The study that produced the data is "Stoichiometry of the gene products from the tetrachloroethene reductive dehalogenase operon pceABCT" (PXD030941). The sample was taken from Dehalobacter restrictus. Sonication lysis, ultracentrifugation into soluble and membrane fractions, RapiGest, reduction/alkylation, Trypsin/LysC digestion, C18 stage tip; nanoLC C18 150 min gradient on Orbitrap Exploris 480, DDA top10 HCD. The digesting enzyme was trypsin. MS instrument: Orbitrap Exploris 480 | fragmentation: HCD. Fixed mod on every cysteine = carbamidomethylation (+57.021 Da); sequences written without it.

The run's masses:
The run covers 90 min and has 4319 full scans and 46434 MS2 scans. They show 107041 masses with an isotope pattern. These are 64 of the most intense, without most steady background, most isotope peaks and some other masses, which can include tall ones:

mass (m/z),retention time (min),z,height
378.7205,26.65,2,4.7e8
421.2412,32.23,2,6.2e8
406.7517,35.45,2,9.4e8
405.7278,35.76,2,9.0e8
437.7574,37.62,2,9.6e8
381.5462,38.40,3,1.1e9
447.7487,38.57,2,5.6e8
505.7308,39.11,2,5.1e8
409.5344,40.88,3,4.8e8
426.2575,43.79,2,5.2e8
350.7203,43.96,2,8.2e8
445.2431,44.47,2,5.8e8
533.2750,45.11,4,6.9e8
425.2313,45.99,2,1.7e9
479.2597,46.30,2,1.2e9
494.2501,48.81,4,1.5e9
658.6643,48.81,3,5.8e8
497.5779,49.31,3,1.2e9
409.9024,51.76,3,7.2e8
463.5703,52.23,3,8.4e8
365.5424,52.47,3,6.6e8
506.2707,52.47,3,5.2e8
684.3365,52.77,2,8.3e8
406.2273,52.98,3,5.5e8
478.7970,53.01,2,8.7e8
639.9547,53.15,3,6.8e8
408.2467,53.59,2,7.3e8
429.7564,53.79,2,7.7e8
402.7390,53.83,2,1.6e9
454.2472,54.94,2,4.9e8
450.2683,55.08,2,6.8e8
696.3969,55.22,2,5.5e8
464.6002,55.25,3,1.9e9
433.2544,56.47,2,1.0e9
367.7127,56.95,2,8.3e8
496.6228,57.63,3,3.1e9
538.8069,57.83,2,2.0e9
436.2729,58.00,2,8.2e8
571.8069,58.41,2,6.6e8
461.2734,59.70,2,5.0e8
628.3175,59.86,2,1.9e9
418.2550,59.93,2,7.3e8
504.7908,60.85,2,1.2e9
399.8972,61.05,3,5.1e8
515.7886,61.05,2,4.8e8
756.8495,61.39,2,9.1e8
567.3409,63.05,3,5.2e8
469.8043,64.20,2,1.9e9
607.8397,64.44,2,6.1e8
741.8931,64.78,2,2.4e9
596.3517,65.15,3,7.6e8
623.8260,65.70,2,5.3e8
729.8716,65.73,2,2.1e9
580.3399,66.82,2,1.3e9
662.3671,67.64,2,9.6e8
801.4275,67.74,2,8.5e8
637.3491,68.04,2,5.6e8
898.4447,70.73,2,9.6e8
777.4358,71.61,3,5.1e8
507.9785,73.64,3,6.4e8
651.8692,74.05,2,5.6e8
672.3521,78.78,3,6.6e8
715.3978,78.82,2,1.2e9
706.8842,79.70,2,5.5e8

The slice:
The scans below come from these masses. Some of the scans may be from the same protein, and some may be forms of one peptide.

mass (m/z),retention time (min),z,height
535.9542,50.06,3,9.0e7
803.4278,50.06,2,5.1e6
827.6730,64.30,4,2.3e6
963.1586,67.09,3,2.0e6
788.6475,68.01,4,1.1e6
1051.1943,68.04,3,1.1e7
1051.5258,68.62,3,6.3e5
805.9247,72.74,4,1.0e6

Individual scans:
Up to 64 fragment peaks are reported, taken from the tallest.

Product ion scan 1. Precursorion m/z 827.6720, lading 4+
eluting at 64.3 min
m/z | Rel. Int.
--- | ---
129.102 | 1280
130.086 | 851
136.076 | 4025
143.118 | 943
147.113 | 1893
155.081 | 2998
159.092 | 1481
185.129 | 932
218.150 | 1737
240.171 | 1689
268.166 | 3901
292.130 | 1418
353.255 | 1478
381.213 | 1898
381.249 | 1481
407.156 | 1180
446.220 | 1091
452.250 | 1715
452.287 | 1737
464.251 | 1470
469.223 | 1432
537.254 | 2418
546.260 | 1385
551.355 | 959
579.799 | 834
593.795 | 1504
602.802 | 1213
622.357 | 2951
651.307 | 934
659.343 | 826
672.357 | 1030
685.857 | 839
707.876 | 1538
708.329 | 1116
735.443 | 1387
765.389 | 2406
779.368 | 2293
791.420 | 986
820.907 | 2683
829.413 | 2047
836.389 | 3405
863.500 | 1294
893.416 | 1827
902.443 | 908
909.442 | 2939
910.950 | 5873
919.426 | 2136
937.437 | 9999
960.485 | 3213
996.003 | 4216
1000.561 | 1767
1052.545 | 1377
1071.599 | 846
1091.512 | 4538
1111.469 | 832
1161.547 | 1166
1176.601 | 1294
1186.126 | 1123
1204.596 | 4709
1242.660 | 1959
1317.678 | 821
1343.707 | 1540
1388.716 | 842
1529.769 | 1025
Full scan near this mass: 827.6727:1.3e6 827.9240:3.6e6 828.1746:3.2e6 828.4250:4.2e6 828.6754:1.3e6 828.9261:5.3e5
Fragment matches:
m/z 147.113: y1+ +K
m/z 218.150: y2+ +A
m/z 381.213: y3+ +Y
m/z 452.250: y4+ +A
m/z 622.357: y6+ +GL
m/z 735.443: y7+ +I
m/z 863.500: y8+ +Q
m/z 1000.561: y9+ +H
m/z 1071.599: y10+ +A
m/z 1242.660: y12+ +GN
m/z 1343.707: y13+ +T
m/z 672.357: y13++
m/z 707.876: y14++ +A
m/z 1529.769: y15+ +D
m/z 765.389: y15++
m/z 829.413: y16++ +Q
m/z 910.950: y17++ +Y
m/z 960.485: y18++ +V
m/z 996.003: y19++ +A
m/z 1052.545: y20++ +I
m/z 1186.126: y23++ +PGL
m/z 651.307: b5+
m/z 708.329: b6+ +G
m/z 779.368: b7+ +A
m/z 836.389: b8+ +G
m/z 937.437: b9+ +T
m/z 469.223: b9++
m/z 1091.512: b11+ +PG
m/z 546.260: b11++
m/z 1204.596: b12+ +L
m/z 602.802: b12++
m/z 1317.678: b13+ +I
m/z 659.343: b13++
m/z 1388.716: b14+ +A
m/z 129.102: y1-H2O+
m/z 130.086: y1-NH3+
m/z 820.907: y16-NH3++
m/z 902.443: y17-NH3++
m/z 919.426: b9-H2O+
m/z 537.254: b11-H2O++
m/z 593.795: b12-H2O++
m/z 685.857: b14-H2O++
m/z 909.442: a9+
m/z 1176.601: a12+
m/z 155.081: int. PG
m/z 185.129: int. IA
m/z 268.166: int. PGL
m/z 292.130: int. YQ
m/z 381.249: int. PGLI
m/z 407.156: int. YQD
m/z 452.287: int. PGLIA
m/z 551.355: int. PGLIAV
m/z 136.076: imm(Y)
Proposed sequence: RTYTEGAGTPGLIAVYQDATGNAHQIGLAYAK - near certain, 99%
Source protein: Ketol-acid reductoisomerase (NADP(+)) (ilvC, A0A857DHG1)

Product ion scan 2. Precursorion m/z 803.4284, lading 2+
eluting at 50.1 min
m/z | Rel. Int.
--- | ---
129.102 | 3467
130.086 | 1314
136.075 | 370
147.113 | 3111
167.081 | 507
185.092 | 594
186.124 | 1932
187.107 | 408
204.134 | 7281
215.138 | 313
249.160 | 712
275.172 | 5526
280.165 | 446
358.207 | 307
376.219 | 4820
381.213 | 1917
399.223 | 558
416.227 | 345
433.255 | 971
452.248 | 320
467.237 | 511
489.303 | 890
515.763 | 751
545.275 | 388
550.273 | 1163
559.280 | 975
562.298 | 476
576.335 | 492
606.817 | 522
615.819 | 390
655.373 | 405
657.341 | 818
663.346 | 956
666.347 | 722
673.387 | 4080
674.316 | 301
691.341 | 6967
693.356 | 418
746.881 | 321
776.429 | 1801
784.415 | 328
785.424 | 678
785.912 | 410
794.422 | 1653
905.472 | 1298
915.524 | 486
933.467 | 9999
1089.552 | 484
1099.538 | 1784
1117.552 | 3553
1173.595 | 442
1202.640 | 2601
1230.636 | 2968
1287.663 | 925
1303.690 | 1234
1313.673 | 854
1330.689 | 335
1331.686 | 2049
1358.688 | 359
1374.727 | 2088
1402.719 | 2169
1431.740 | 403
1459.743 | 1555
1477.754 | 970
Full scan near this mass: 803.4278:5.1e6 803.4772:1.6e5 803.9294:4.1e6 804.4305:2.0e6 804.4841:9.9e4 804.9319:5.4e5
Fragment matches:
m/z 147.113: y1+ +K
m/z 204.134: y2+ +G
m/z 275.172: y3+ +A
m/z 376.219: y4+ +T
m/z 489.303: y5+ +L
m/z 576.335: y6+ +S
m/z 673.387: y7+ +P
m/z 1173.595: y11+
m/z 746.881: y13++ +YR
m/z 433.255: b3+ +IYR
m/z 562.298: b4+ +E
m/z 691.341: b5+ +E
m/z 933.467: b7+ +IE
m/z 467.237: b7++
m/z 515.763: b8++ +P
m/z 1117.552: b9+ +S
m/z 559.280: b9++
m/z 1230.636: b10+ +L
m/z 615.819: b10++
m/z 1331.686: b11+ +T
m/z 666.347: b11++
m/z 1402.719: b12+ +A
m/z 1459.743: b13+ +G
m/z 129.102: y1-H2O+
m/z 130.086: y1-NH3+
m/z 186.124: y2-H2O+
m/z 187.107: y2-NH3+
m/z 358.207: y4-H2O+
m/z 655.373: y7-H2O+
m/z 784.415: y8-H2O+
m/z 416.227: b3-NH3+
m/z 545.275: b4-NH3+
m/z 674.316: b5-NH3+
m/z 1099.538: b9-H2O+
m/z 550.273: b9-H2O++
m/z 606.817: b10-H2O++
m/z 1313.673: b11-H2O+
m/z 657.341: b11-H2O++
m/z 693.356: b12-NH3++
m/z 249.160: a2+
m/z 663.346: a5+
m/z 905.472: a7+
m/z 1089.552: a9+
m/z 1202.640: a10+
m/z 1303.690: a11+
m/z 1374.727: a12+
m/z 1431.740: a13+
m/z 794.422: precursor-H2O++
m/z 167.081: int. PS-H2O
m/z 185.092: int. PS
m/z 215.138: int. LT
m/z 399.223: int. PSLT
m/z 136.075: imm(Y)
Proposed sequence: IYREEIEPSLTAGK - near certain, 99%
Source protein: Ketol-acid reductoisomerase (NADP(+)) (ilvC, A0A857DHG1)

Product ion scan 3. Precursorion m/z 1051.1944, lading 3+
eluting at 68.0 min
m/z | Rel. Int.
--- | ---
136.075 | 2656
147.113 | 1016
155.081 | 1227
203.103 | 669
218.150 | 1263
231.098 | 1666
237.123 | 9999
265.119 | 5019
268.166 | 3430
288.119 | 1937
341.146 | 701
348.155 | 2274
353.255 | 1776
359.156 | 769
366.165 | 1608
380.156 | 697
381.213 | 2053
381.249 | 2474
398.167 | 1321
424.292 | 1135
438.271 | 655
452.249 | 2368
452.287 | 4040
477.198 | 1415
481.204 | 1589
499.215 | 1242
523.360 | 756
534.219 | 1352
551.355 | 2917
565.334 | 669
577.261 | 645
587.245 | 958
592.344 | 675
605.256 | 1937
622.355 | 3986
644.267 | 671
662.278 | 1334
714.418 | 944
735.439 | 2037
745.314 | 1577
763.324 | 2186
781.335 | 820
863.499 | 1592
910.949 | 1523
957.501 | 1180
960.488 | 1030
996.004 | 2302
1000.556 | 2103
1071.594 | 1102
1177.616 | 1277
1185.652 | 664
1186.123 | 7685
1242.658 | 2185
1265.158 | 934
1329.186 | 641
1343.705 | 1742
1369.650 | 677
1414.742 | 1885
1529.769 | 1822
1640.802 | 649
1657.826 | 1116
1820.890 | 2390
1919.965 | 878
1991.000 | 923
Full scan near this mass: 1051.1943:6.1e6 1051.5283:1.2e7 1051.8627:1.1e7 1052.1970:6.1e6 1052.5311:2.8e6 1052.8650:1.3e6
Against scan 1, the neutral mass is about 156.10 Da lighter. Shared peaks include that scan's y10+, y12+, y13+, y15+, y17++, y18++, y19++ and y23++. Shifted by that mass: scan 1's b9+ to 781.335 (b8+ here).
Fragment matches:
m/z 147.113: y1+ +K
m/z 218.150: y2+ +A
m/z 381.213: y3+ +Y
m/z 452.249: y4+ +A
m/z 565.334: y5+ +L
m/z 622.355: y6+ +G
m/z 735.439: y7+ +I
m/z 863.499: y8+ +Q
m/z 1000.556: y9+ +H
m/z 1071.594: y10+ +A
m/z 1242.658: y12+ +GN
m/z 1343.705: y13+ +T
m/z 1414.742: y14+ +A
m/z 1529.769: y15+ +D
m/z 1657.826: y16+ +Q
m/z 1820.890: y17+ +Y
m/z 910.949: y17++
m/z 1919.965: y18+ +V
m/z 960.488: y18++
m/z 1991.000: y19+ +A
m/z 996.004: y19++
m/z 1186.123: y23++
m/z 1265.158: y25++ +GT
m/z 1329.186: y27++ +GA
m/z 265.119: b2+ +TY
m/z 366.165: b3+ +T
m/z 781.335: b8+
m/z 1640.802: y16-NH3+
m/z 1177.616: y23-NH3++
m/z 348.155: b3-H2O+
m/z 477.198: b4-H2O+
m/z 534.219: b5-H2O+
m/z 605.256: b6-H2O+
m/z 662.278: b7-H2O+
m/z 763.324: b8-H2O+
m/z 237.123: a2+
m/z 155.081: int. PG
m/z 203.103: int. TE-CO
m/z 231.098: int. TE
m/z 268.166: int. PGL
m/z 288.119: int. TEG
m/z 359.156: int. TEGA
m/z 381.249: int. PGLI
m/z 452.287: int. PGLIA
m/z 551.355: int. PGLIAV
m/z 136.075: imm(Y)
Proposed sequence: TYTEGAGTPGLIAVYQDATGNAHQIGLAYAK - near certain, 99%
Source protein: Ketol-acid reductoisomerase (NADP(+)) (ilvC, A0A857DHG1)

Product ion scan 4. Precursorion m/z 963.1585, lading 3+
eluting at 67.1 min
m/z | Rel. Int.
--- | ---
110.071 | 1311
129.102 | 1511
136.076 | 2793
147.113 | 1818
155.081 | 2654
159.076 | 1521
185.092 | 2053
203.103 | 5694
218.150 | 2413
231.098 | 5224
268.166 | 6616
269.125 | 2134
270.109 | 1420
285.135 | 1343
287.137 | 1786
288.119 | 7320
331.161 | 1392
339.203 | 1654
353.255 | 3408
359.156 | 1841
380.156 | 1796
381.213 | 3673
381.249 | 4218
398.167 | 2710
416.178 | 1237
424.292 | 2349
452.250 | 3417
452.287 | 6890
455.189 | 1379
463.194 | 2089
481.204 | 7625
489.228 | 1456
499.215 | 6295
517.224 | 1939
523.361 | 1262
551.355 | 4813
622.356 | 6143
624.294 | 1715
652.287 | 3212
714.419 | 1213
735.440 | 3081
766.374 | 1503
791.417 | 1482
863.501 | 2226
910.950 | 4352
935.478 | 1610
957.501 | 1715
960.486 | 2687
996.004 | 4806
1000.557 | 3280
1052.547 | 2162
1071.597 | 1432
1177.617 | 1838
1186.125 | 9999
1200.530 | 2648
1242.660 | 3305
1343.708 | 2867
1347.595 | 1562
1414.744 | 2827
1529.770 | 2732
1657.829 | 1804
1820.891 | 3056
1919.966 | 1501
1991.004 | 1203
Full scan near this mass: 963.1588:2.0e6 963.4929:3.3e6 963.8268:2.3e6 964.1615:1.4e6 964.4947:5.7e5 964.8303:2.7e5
Relative to scan 3, this peptide measures about 264.11 Da lighter. Shared peaks include scan 3's y16+, y17+, y17++, y18+, y18++, y19+, y19++ and y23++. Moved by the same mass: that scan's b8+ to 517.224 (b6+ here).
Fragment matches:
m/z 147.113: y1+ +K
m/z 218.150: y2+ +A
m/z 381.213: y3+ +Y
m/z 452.250: y4+ +A
m/z 622.356: y6+ +GL
m/z 735.440: y7+ +I
m/z 863.501: y8+ +Q
m/z 1000.557: y9+ +H
m/z 1071.597: y10+ +A
m/z 1242.660: y12+ +GN
m/z 1343.708: y13+ +T
m/z 1414.744: y14+ +A
m/z 1529.770: y15+ +D
m/z 1657.829: y16+ +Q
m/z 1820.891: y17+ +Y
m/z 910.950: y17++
m/z 1919.966: y18+ +V
m/z 960.486: y18++
m/z 1991.004: y19+ +A
m/z 996.004: y19++
m/z 1052.547: y20++ +I
m/z 1186.125: y23++ +PGL
m/z 231.098: b2+ +TE
m/z 288.119: b3+ +G
m/z 359.156: b4+ +A
m/z 416.178: b5+ +G
m/z 517.224: b6+ +T
m/z 129.102: y1-H2O+
m/z 1177.617: y23-NH3++
m/z 270.109: b3-H2O+
m/z 398.167: b5-H2O+
m/z 499.215: b6-H2O+
m/z 766.374: b9-H2O+
m/z 203.103: a2+
m/z 331.161: a4+
m/z 489.228: a6+
m/z 155.081: int. PG
m/z 159.076: int. GT
m/z 268.166: int. PGL
m/z 287.137: int. GAGT
m/z 381.249: int. PGLI
m/z 452.287: int. PGLIA
m/z 551.355: int. PGLIAV
m/z 110.071: imm(H)
m/z 136.076: imm(Y)
Proposed sequence: TEGAGTPGLIAVYQDATGNAHQIGLAYAK - near certain, 99%
Source protein: Ketol-acid reductoisomerase (NADP(+)) (ilvC, A0A857DHG1)

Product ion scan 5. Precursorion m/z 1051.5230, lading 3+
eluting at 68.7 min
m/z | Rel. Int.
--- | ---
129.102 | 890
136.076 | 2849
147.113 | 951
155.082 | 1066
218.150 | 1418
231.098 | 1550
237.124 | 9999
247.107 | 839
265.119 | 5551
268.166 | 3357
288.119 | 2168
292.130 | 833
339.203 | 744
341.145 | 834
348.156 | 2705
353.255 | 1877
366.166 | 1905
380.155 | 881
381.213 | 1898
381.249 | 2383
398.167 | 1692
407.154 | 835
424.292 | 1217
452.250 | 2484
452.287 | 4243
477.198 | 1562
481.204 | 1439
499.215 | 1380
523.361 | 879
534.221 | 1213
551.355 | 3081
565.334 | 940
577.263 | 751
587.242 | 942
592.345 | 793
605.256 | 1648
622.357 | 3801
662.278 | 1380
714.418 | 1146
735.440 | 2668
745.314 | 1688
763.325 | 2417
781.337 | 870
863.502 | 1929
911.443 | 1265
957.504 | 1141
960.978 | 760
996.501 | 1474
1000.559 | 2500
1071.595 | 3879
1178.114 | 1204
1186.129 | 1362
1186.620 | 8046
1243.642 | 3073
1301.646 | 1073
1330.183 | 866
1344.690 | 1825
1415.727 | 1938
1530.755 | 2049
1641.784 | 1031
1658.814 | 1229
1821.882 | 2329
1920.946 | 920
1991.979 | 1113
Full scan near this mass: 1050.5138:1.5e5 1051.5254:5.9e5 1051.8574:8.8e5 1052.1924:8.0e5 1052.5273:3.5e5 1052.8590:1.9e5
Relative to scan 3, this peptide measures about 0.99 Da heavier. Recurring here: that scan's y3+, y4+, y5+, y6+, y7+, y8+, y9+ and y10+. Shifted by that mass: that scan's y12+ to 1243.642, y13+ to 1344.690, y14+ to 1415.727, y15+ to 1530.755, y16+ to 1658.814.
Fragment matches:
m/z 147.113: y1+ +K
m/z 218.150: y2+ +A
m/z 381.213: y3+ +Y
m/z 452.250: y4+ +A
m/z 565.334: y5+ +L
m/z 622.357: y6+ +G
m/z 735.440: y7+ +I
m/z 863.502: y8+ +Q
m/z 1000.559: y9+ +H
m/z 1071.595: y10+ +A
m/z 1186.620: y11+ +N(+0.98)
m/z 1243.642: y12+ +G
m/z 1344.690: y13+ +T
m/z 1415.727: y14+ +A
m/z 1530.755: y15+ +D
m/z 1658.814: y16+ +Q
m/z 1821.882: y17+ +Y
m/z 911.443: y17++
m/z 1920.946: y18+ +V
m/z 960.978: y18++
m/z 1991.979: y19+ +A
m/z 996.501: y19++
m/z 265.119: b2+ +TY
m/z 366.166: b3+ +T
m/z 781.337: b8+
m/z 129.102: y1-H2O+
m/z 1641.784: y16-NH3+
m/z 247.107: b2-H2O+
m/z 348.156: b3-H2O+
m/z 477.198: b4-H2O+
m/z 534.221: b5-H2O+
m/z 605.256: b6-H2O+
m/z 662.278: b7-H2O+
m/z 763.325: b8-H2O+
m/z 237.124: a2+
m/z 155.082: int. PG
m/z 231.098: int. TE
m/z 268.166: int. PGL
m/z 288.119: int. TEG
m/z 292.130: int. YQ
m/z 381.249: int. PGLI
m/z 407.154: int. YQD
m/z 452.287: int. PGLIA
m/z 551.355: int. PGLIAV
m/z 136.076: imm(Y)
Proposed sequence: TYTEGAGTPGLIAVYQDATGN(+0.98)AHQIGLAYAK - likely, 65%
Source protein: Ketol-acid reductoisomerase (NADP(+)) (ilvC, A0A857DHG1), if the peptide is right

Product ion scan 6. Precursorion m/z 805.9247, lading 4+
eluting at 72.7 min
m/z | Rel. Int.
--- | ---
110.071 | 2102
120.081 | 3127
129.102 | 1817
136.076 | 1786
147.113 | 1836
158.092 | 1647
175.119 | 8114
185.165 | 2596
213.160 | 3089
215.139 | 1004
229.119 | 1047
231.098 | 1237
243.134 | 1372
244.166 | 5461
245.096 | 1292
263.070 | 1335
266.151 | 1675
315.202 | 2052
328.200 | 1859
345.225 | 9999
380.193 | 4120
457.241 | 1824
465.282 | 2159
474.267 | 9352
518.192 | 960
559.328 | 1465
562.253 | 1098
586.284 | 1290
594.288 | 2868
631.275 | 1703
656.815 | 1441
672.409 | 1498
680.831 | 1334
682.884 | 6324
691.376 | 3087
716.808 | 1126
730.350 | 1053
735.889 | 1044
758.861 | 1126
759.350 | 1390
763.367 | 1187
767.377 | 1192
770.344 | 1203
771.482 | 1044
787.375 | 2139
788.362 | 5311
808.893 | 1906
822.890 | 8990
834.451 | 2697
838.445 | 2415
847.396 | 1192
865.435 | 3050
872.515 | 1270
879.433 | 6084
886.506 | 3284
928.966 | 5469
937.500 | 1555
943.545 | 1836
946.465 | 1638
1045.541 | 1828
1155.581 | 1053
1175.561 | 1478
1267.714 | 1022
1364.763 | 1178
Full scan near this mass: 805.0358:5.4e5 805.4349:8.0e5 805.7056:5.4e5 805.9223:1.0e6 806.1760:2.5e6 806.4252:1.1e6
Fragment matches:
m/z 147.113: y1+ +K
m/z 244.166: y2+ +P
m/z 315.202: y3+ +A
m/z 559.328: y5+ +MI
m/z 672.409: y6+ +I
m/z 771.482: y7+ +V
m/z 886.506: y8+ +D
m/z 1267.714: y12+
m/z 1364.763: y13+ +P
m/z 682.884: y13++
m/z 213.160: b2+ +VL
m/z 1175.561: b10+
m/z 656.815: b11++ +H
m/z 730.350: b12++ +F
m/z 758.861: b13++ +G
m/z 822.890: b14++ +Q
m/z 879.433: b15++ +I
m/z 928.966: b16++ +V
m/z 129.102: y1-H2O+
m/z 185.165: a2+
m/z 266.151: int. PPA
m/z 380.193: int. PPAN
m/z 594.288: int. PPANVD
m/z 110.071: imm(H)
m/z 120.081: imm(F)
Proposed sequence: VLCFSHGFNIHFGQIVPPANVDVIMIAPK - near certain, 99%
Source protein: Ketol-acid reductoisomerase (NADP(+)) (ilvC, A0A857DHG1)

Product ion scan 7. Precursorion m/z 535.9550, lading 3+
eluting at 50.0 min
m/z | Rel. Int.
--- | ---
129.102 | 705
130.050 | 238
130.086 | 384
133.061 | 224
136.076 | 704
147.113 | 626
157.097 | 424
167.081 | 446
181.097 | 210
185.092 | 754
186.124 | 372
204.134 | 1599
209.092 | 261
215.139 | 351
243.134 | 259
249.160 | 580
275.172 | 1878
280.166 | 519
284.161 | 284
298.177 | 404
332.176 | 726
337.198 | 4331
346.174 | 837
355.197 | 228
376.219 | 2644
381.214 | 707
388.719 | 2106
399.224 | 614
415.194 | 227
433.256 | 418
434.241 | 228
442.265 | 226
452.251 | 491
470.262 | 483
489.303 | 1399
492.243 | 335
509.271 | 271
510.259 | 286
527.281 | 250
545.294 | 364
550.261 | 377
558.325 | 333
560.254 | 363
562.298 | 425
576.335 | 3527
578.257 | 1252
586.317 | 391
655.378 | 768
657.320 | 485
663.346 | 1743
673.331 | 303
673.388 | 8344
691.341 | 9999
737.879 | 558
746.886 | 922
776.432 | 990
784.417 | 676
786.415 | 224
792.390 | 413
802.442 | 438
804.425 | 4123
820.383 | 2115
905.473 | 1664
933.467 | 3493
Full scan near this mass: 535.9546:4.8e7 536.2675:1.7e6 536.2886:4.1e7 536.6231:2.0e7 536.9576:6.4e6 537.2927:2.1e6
Same neutral mass as scan 2, in a different charge state and at about the same time. The peaks in common include that scan's y1+, y2+, y3+, y4+, y5+, y6+, y7+ and y13++.
Fragment matches:
m/z 147.113: y1+ +K
m/z 204.134: y2+ +G
m/z 275.172: y3+ +A
m/z 376.219: y4+ +T
m/z 489.303: y5+ +L
m/z 576.335: y6+ +S
m/z 673.388: y7+ +P
m/z 337.198: y7++
m/z 746.886: y13++
m/z 433.256: b3+ +IYR
m/z 562.298: b4+ +E
m/z 691.341: b5+ +E
m/z 346.174: b5++
m/z 804.425: b6+ +I
m/z 933.467: b7+ +E
m/z 129.102: y1-H2O+
m/z 130.086: y1-NH3+
m/z 186.124: y2-H2O+
m/z 558.325: y6-H2O+
m/z 655.378: y7-H2O+
m/z 784.417: y8-H2O+
m/z 737.879: y13-H2O++
m/z 673.331: b5-H2O+
m/z 786.415: b6-H2O+
m/z 249.160: a2+
m/z 663.346: a5+
m/z 776.432: a6+
m/z 905.473: a7+
m/z 157.097: int. PS-CO
m/z 167.081: int. PS-H2O
m/z 185.092: int. PS
m/z 215.139: int. LT
m/z 243.134: int. EI
m/z 280.166: int. PSL-H2O
m/z 298.177: int. PSL
m/z 399.224: int. PSLT
m/z 415.194: int. REE
m/z 470.262: int. PSLTA
m/z 527.281: int. PSLTAG
m/z 578.257: int. YREE
m/z 136.076: imm(Y)
Proposed sequence: IYREEIEPSLTAGK - near certain, 99%
Source protein: Ketol-acid reductoisomerase (NADP(+)) (ilvC, A0A857DHG1)

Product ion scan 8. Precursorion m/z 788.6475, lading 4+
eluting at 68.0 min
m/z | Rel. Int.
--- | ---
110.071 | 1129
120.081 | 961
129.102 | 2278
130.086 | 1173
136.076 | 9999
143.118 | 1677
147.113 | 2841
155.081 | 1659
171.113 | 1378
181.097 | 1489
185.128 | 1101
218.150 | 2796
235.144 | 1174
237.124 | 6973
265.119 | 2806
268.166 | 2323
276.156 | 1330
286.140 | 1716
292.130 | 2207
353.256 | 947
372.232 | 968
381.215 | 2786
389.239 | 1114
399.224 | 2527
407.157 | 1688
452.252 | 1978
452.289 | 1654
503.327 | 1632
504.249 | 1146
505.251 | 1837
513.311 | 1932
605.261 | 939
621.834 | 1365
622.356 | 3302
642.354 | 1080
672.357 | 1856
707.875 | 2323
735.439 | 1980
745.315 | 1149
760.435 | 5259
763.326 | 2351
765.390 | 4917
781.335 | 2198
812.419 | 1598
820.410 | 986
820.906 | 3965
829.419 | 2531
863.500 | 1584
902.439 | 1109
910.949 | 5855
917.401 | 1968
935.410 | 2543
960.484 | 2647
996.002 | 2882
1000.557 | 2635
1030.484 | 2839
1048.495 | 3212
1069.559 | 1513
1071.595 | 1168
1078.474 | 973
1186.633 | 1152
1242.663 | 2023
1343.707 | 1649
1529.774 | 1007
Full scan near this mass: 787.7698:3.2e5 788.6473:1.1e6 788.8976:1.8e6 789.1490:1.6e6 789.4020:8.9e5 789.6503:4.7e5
The same neutral mass as scan 3, in a different charge state and at about the same time. Recurring here: that scan's y9+, y10+, y12+, y13+, y15+, y17++, y18++ and y19++.
Fragment matches:
m/z 147.113: y1+ +K
m/z 218.150: y2+ +A
m/z 381.215: y3+ +Y
m/z 452.252: y4+ +A
m/z 622.356: y6+ +GL
m/z 735.439: y7+ +I
m/z 863.500: y8+ +Q
m/z 1000.557: y9+ +H
m/z 1071.595: y10+ +A
m/z 1242.663: y12+ +GN
m/z 621.834: y12++
m/z 1343.707: y13+ +T
m/z 672.357: y13++
m/z 707.875: y14++ +A
m/z 1529.774: y15+ +D
m/z 765.390: y15++
m/z 829.419: y16++ +Q
m/z 910.949: y17++ +Y
m/z 960.484: y18++ +V
m/z 996.002: y19++ +A
m/z 265.119: b2+ +TY
m/z 781.335: b8+
m/z 935.410: b10+ +PG
m/z 1048.495: b11+ +L
m/z 129.102: y1-H2O+
m/z 130.086: y1-NH3+
m/z 820.410: y16-H2O++
m/z 820.906: y16-NH3++
m/z 902.439: y17-NH3++
m/z 605.261: b6-H2O+
m/z 763.326: b8-H2O+
m/z 917.401: b10-H2O+
m/z 1030.484: b11-H2O+
m/z 237.124: a2+
m/z 143.118: int. GL-CO
m/z 155.081: int. PG
m/z 171.113: int. GL
m/z 185.128: int. IA
m/z 268.166: int. PGL
m/z 292.130: int. YQ
m/z 407.157: int. YQD
m/z 452.289: int. PGLIA
m/z 110.071: imm(H)
m/z 136.076: imm(Y)
Proposed sequence: TYTEGAGTPGLIAVYQDATGNAHQIGLAYAK - near certain, 99%
Source protein: Ketol-acid reductoisomerase (NADP(+)) (ilvC, A0A857DHG1)

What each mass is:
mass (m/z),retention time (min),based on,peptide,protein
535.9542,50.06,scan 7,IYREEIEPSLTAGK,ilvC
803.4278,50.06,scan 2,IYREEIEPSLTAGK,ilvC
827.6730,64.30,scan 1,RTYTEGAGTPGLIAVYQDATGNAHQIGLAYAK,ilvC
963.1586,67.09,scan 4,TEGAGTPGLIAVYQDATGNAHQIGLAYAK,ilvC
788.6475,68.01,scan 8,TYTEGAGTPGLIAVYQDATGNAHQIGLAYAK,ilvC
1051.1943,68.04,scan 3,TYTEGAGTPGLIAVYQDATGNAHQIGLAYAK,ilvC
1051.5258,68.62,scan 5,TYTEGAGTPGLIAVYQDATGN(+0.98)AHQIGLAYAK (uncertain),"ilvC, if the peptide is right"
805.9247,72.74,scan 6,VLCFSHGFNIHFGQIVPPANVDVIMIAPK,ilvC

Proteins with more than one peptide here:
- Scans 1, 2, 3, 4, 6, 7 and 8: 5 peptides of Ketol-acid reductoisomerase (NADP(+)) (ilvC, A0A857DHG1). These scans cover residues 89-131 and 139-170 of its 331 residues. Scan 5 may belong here too.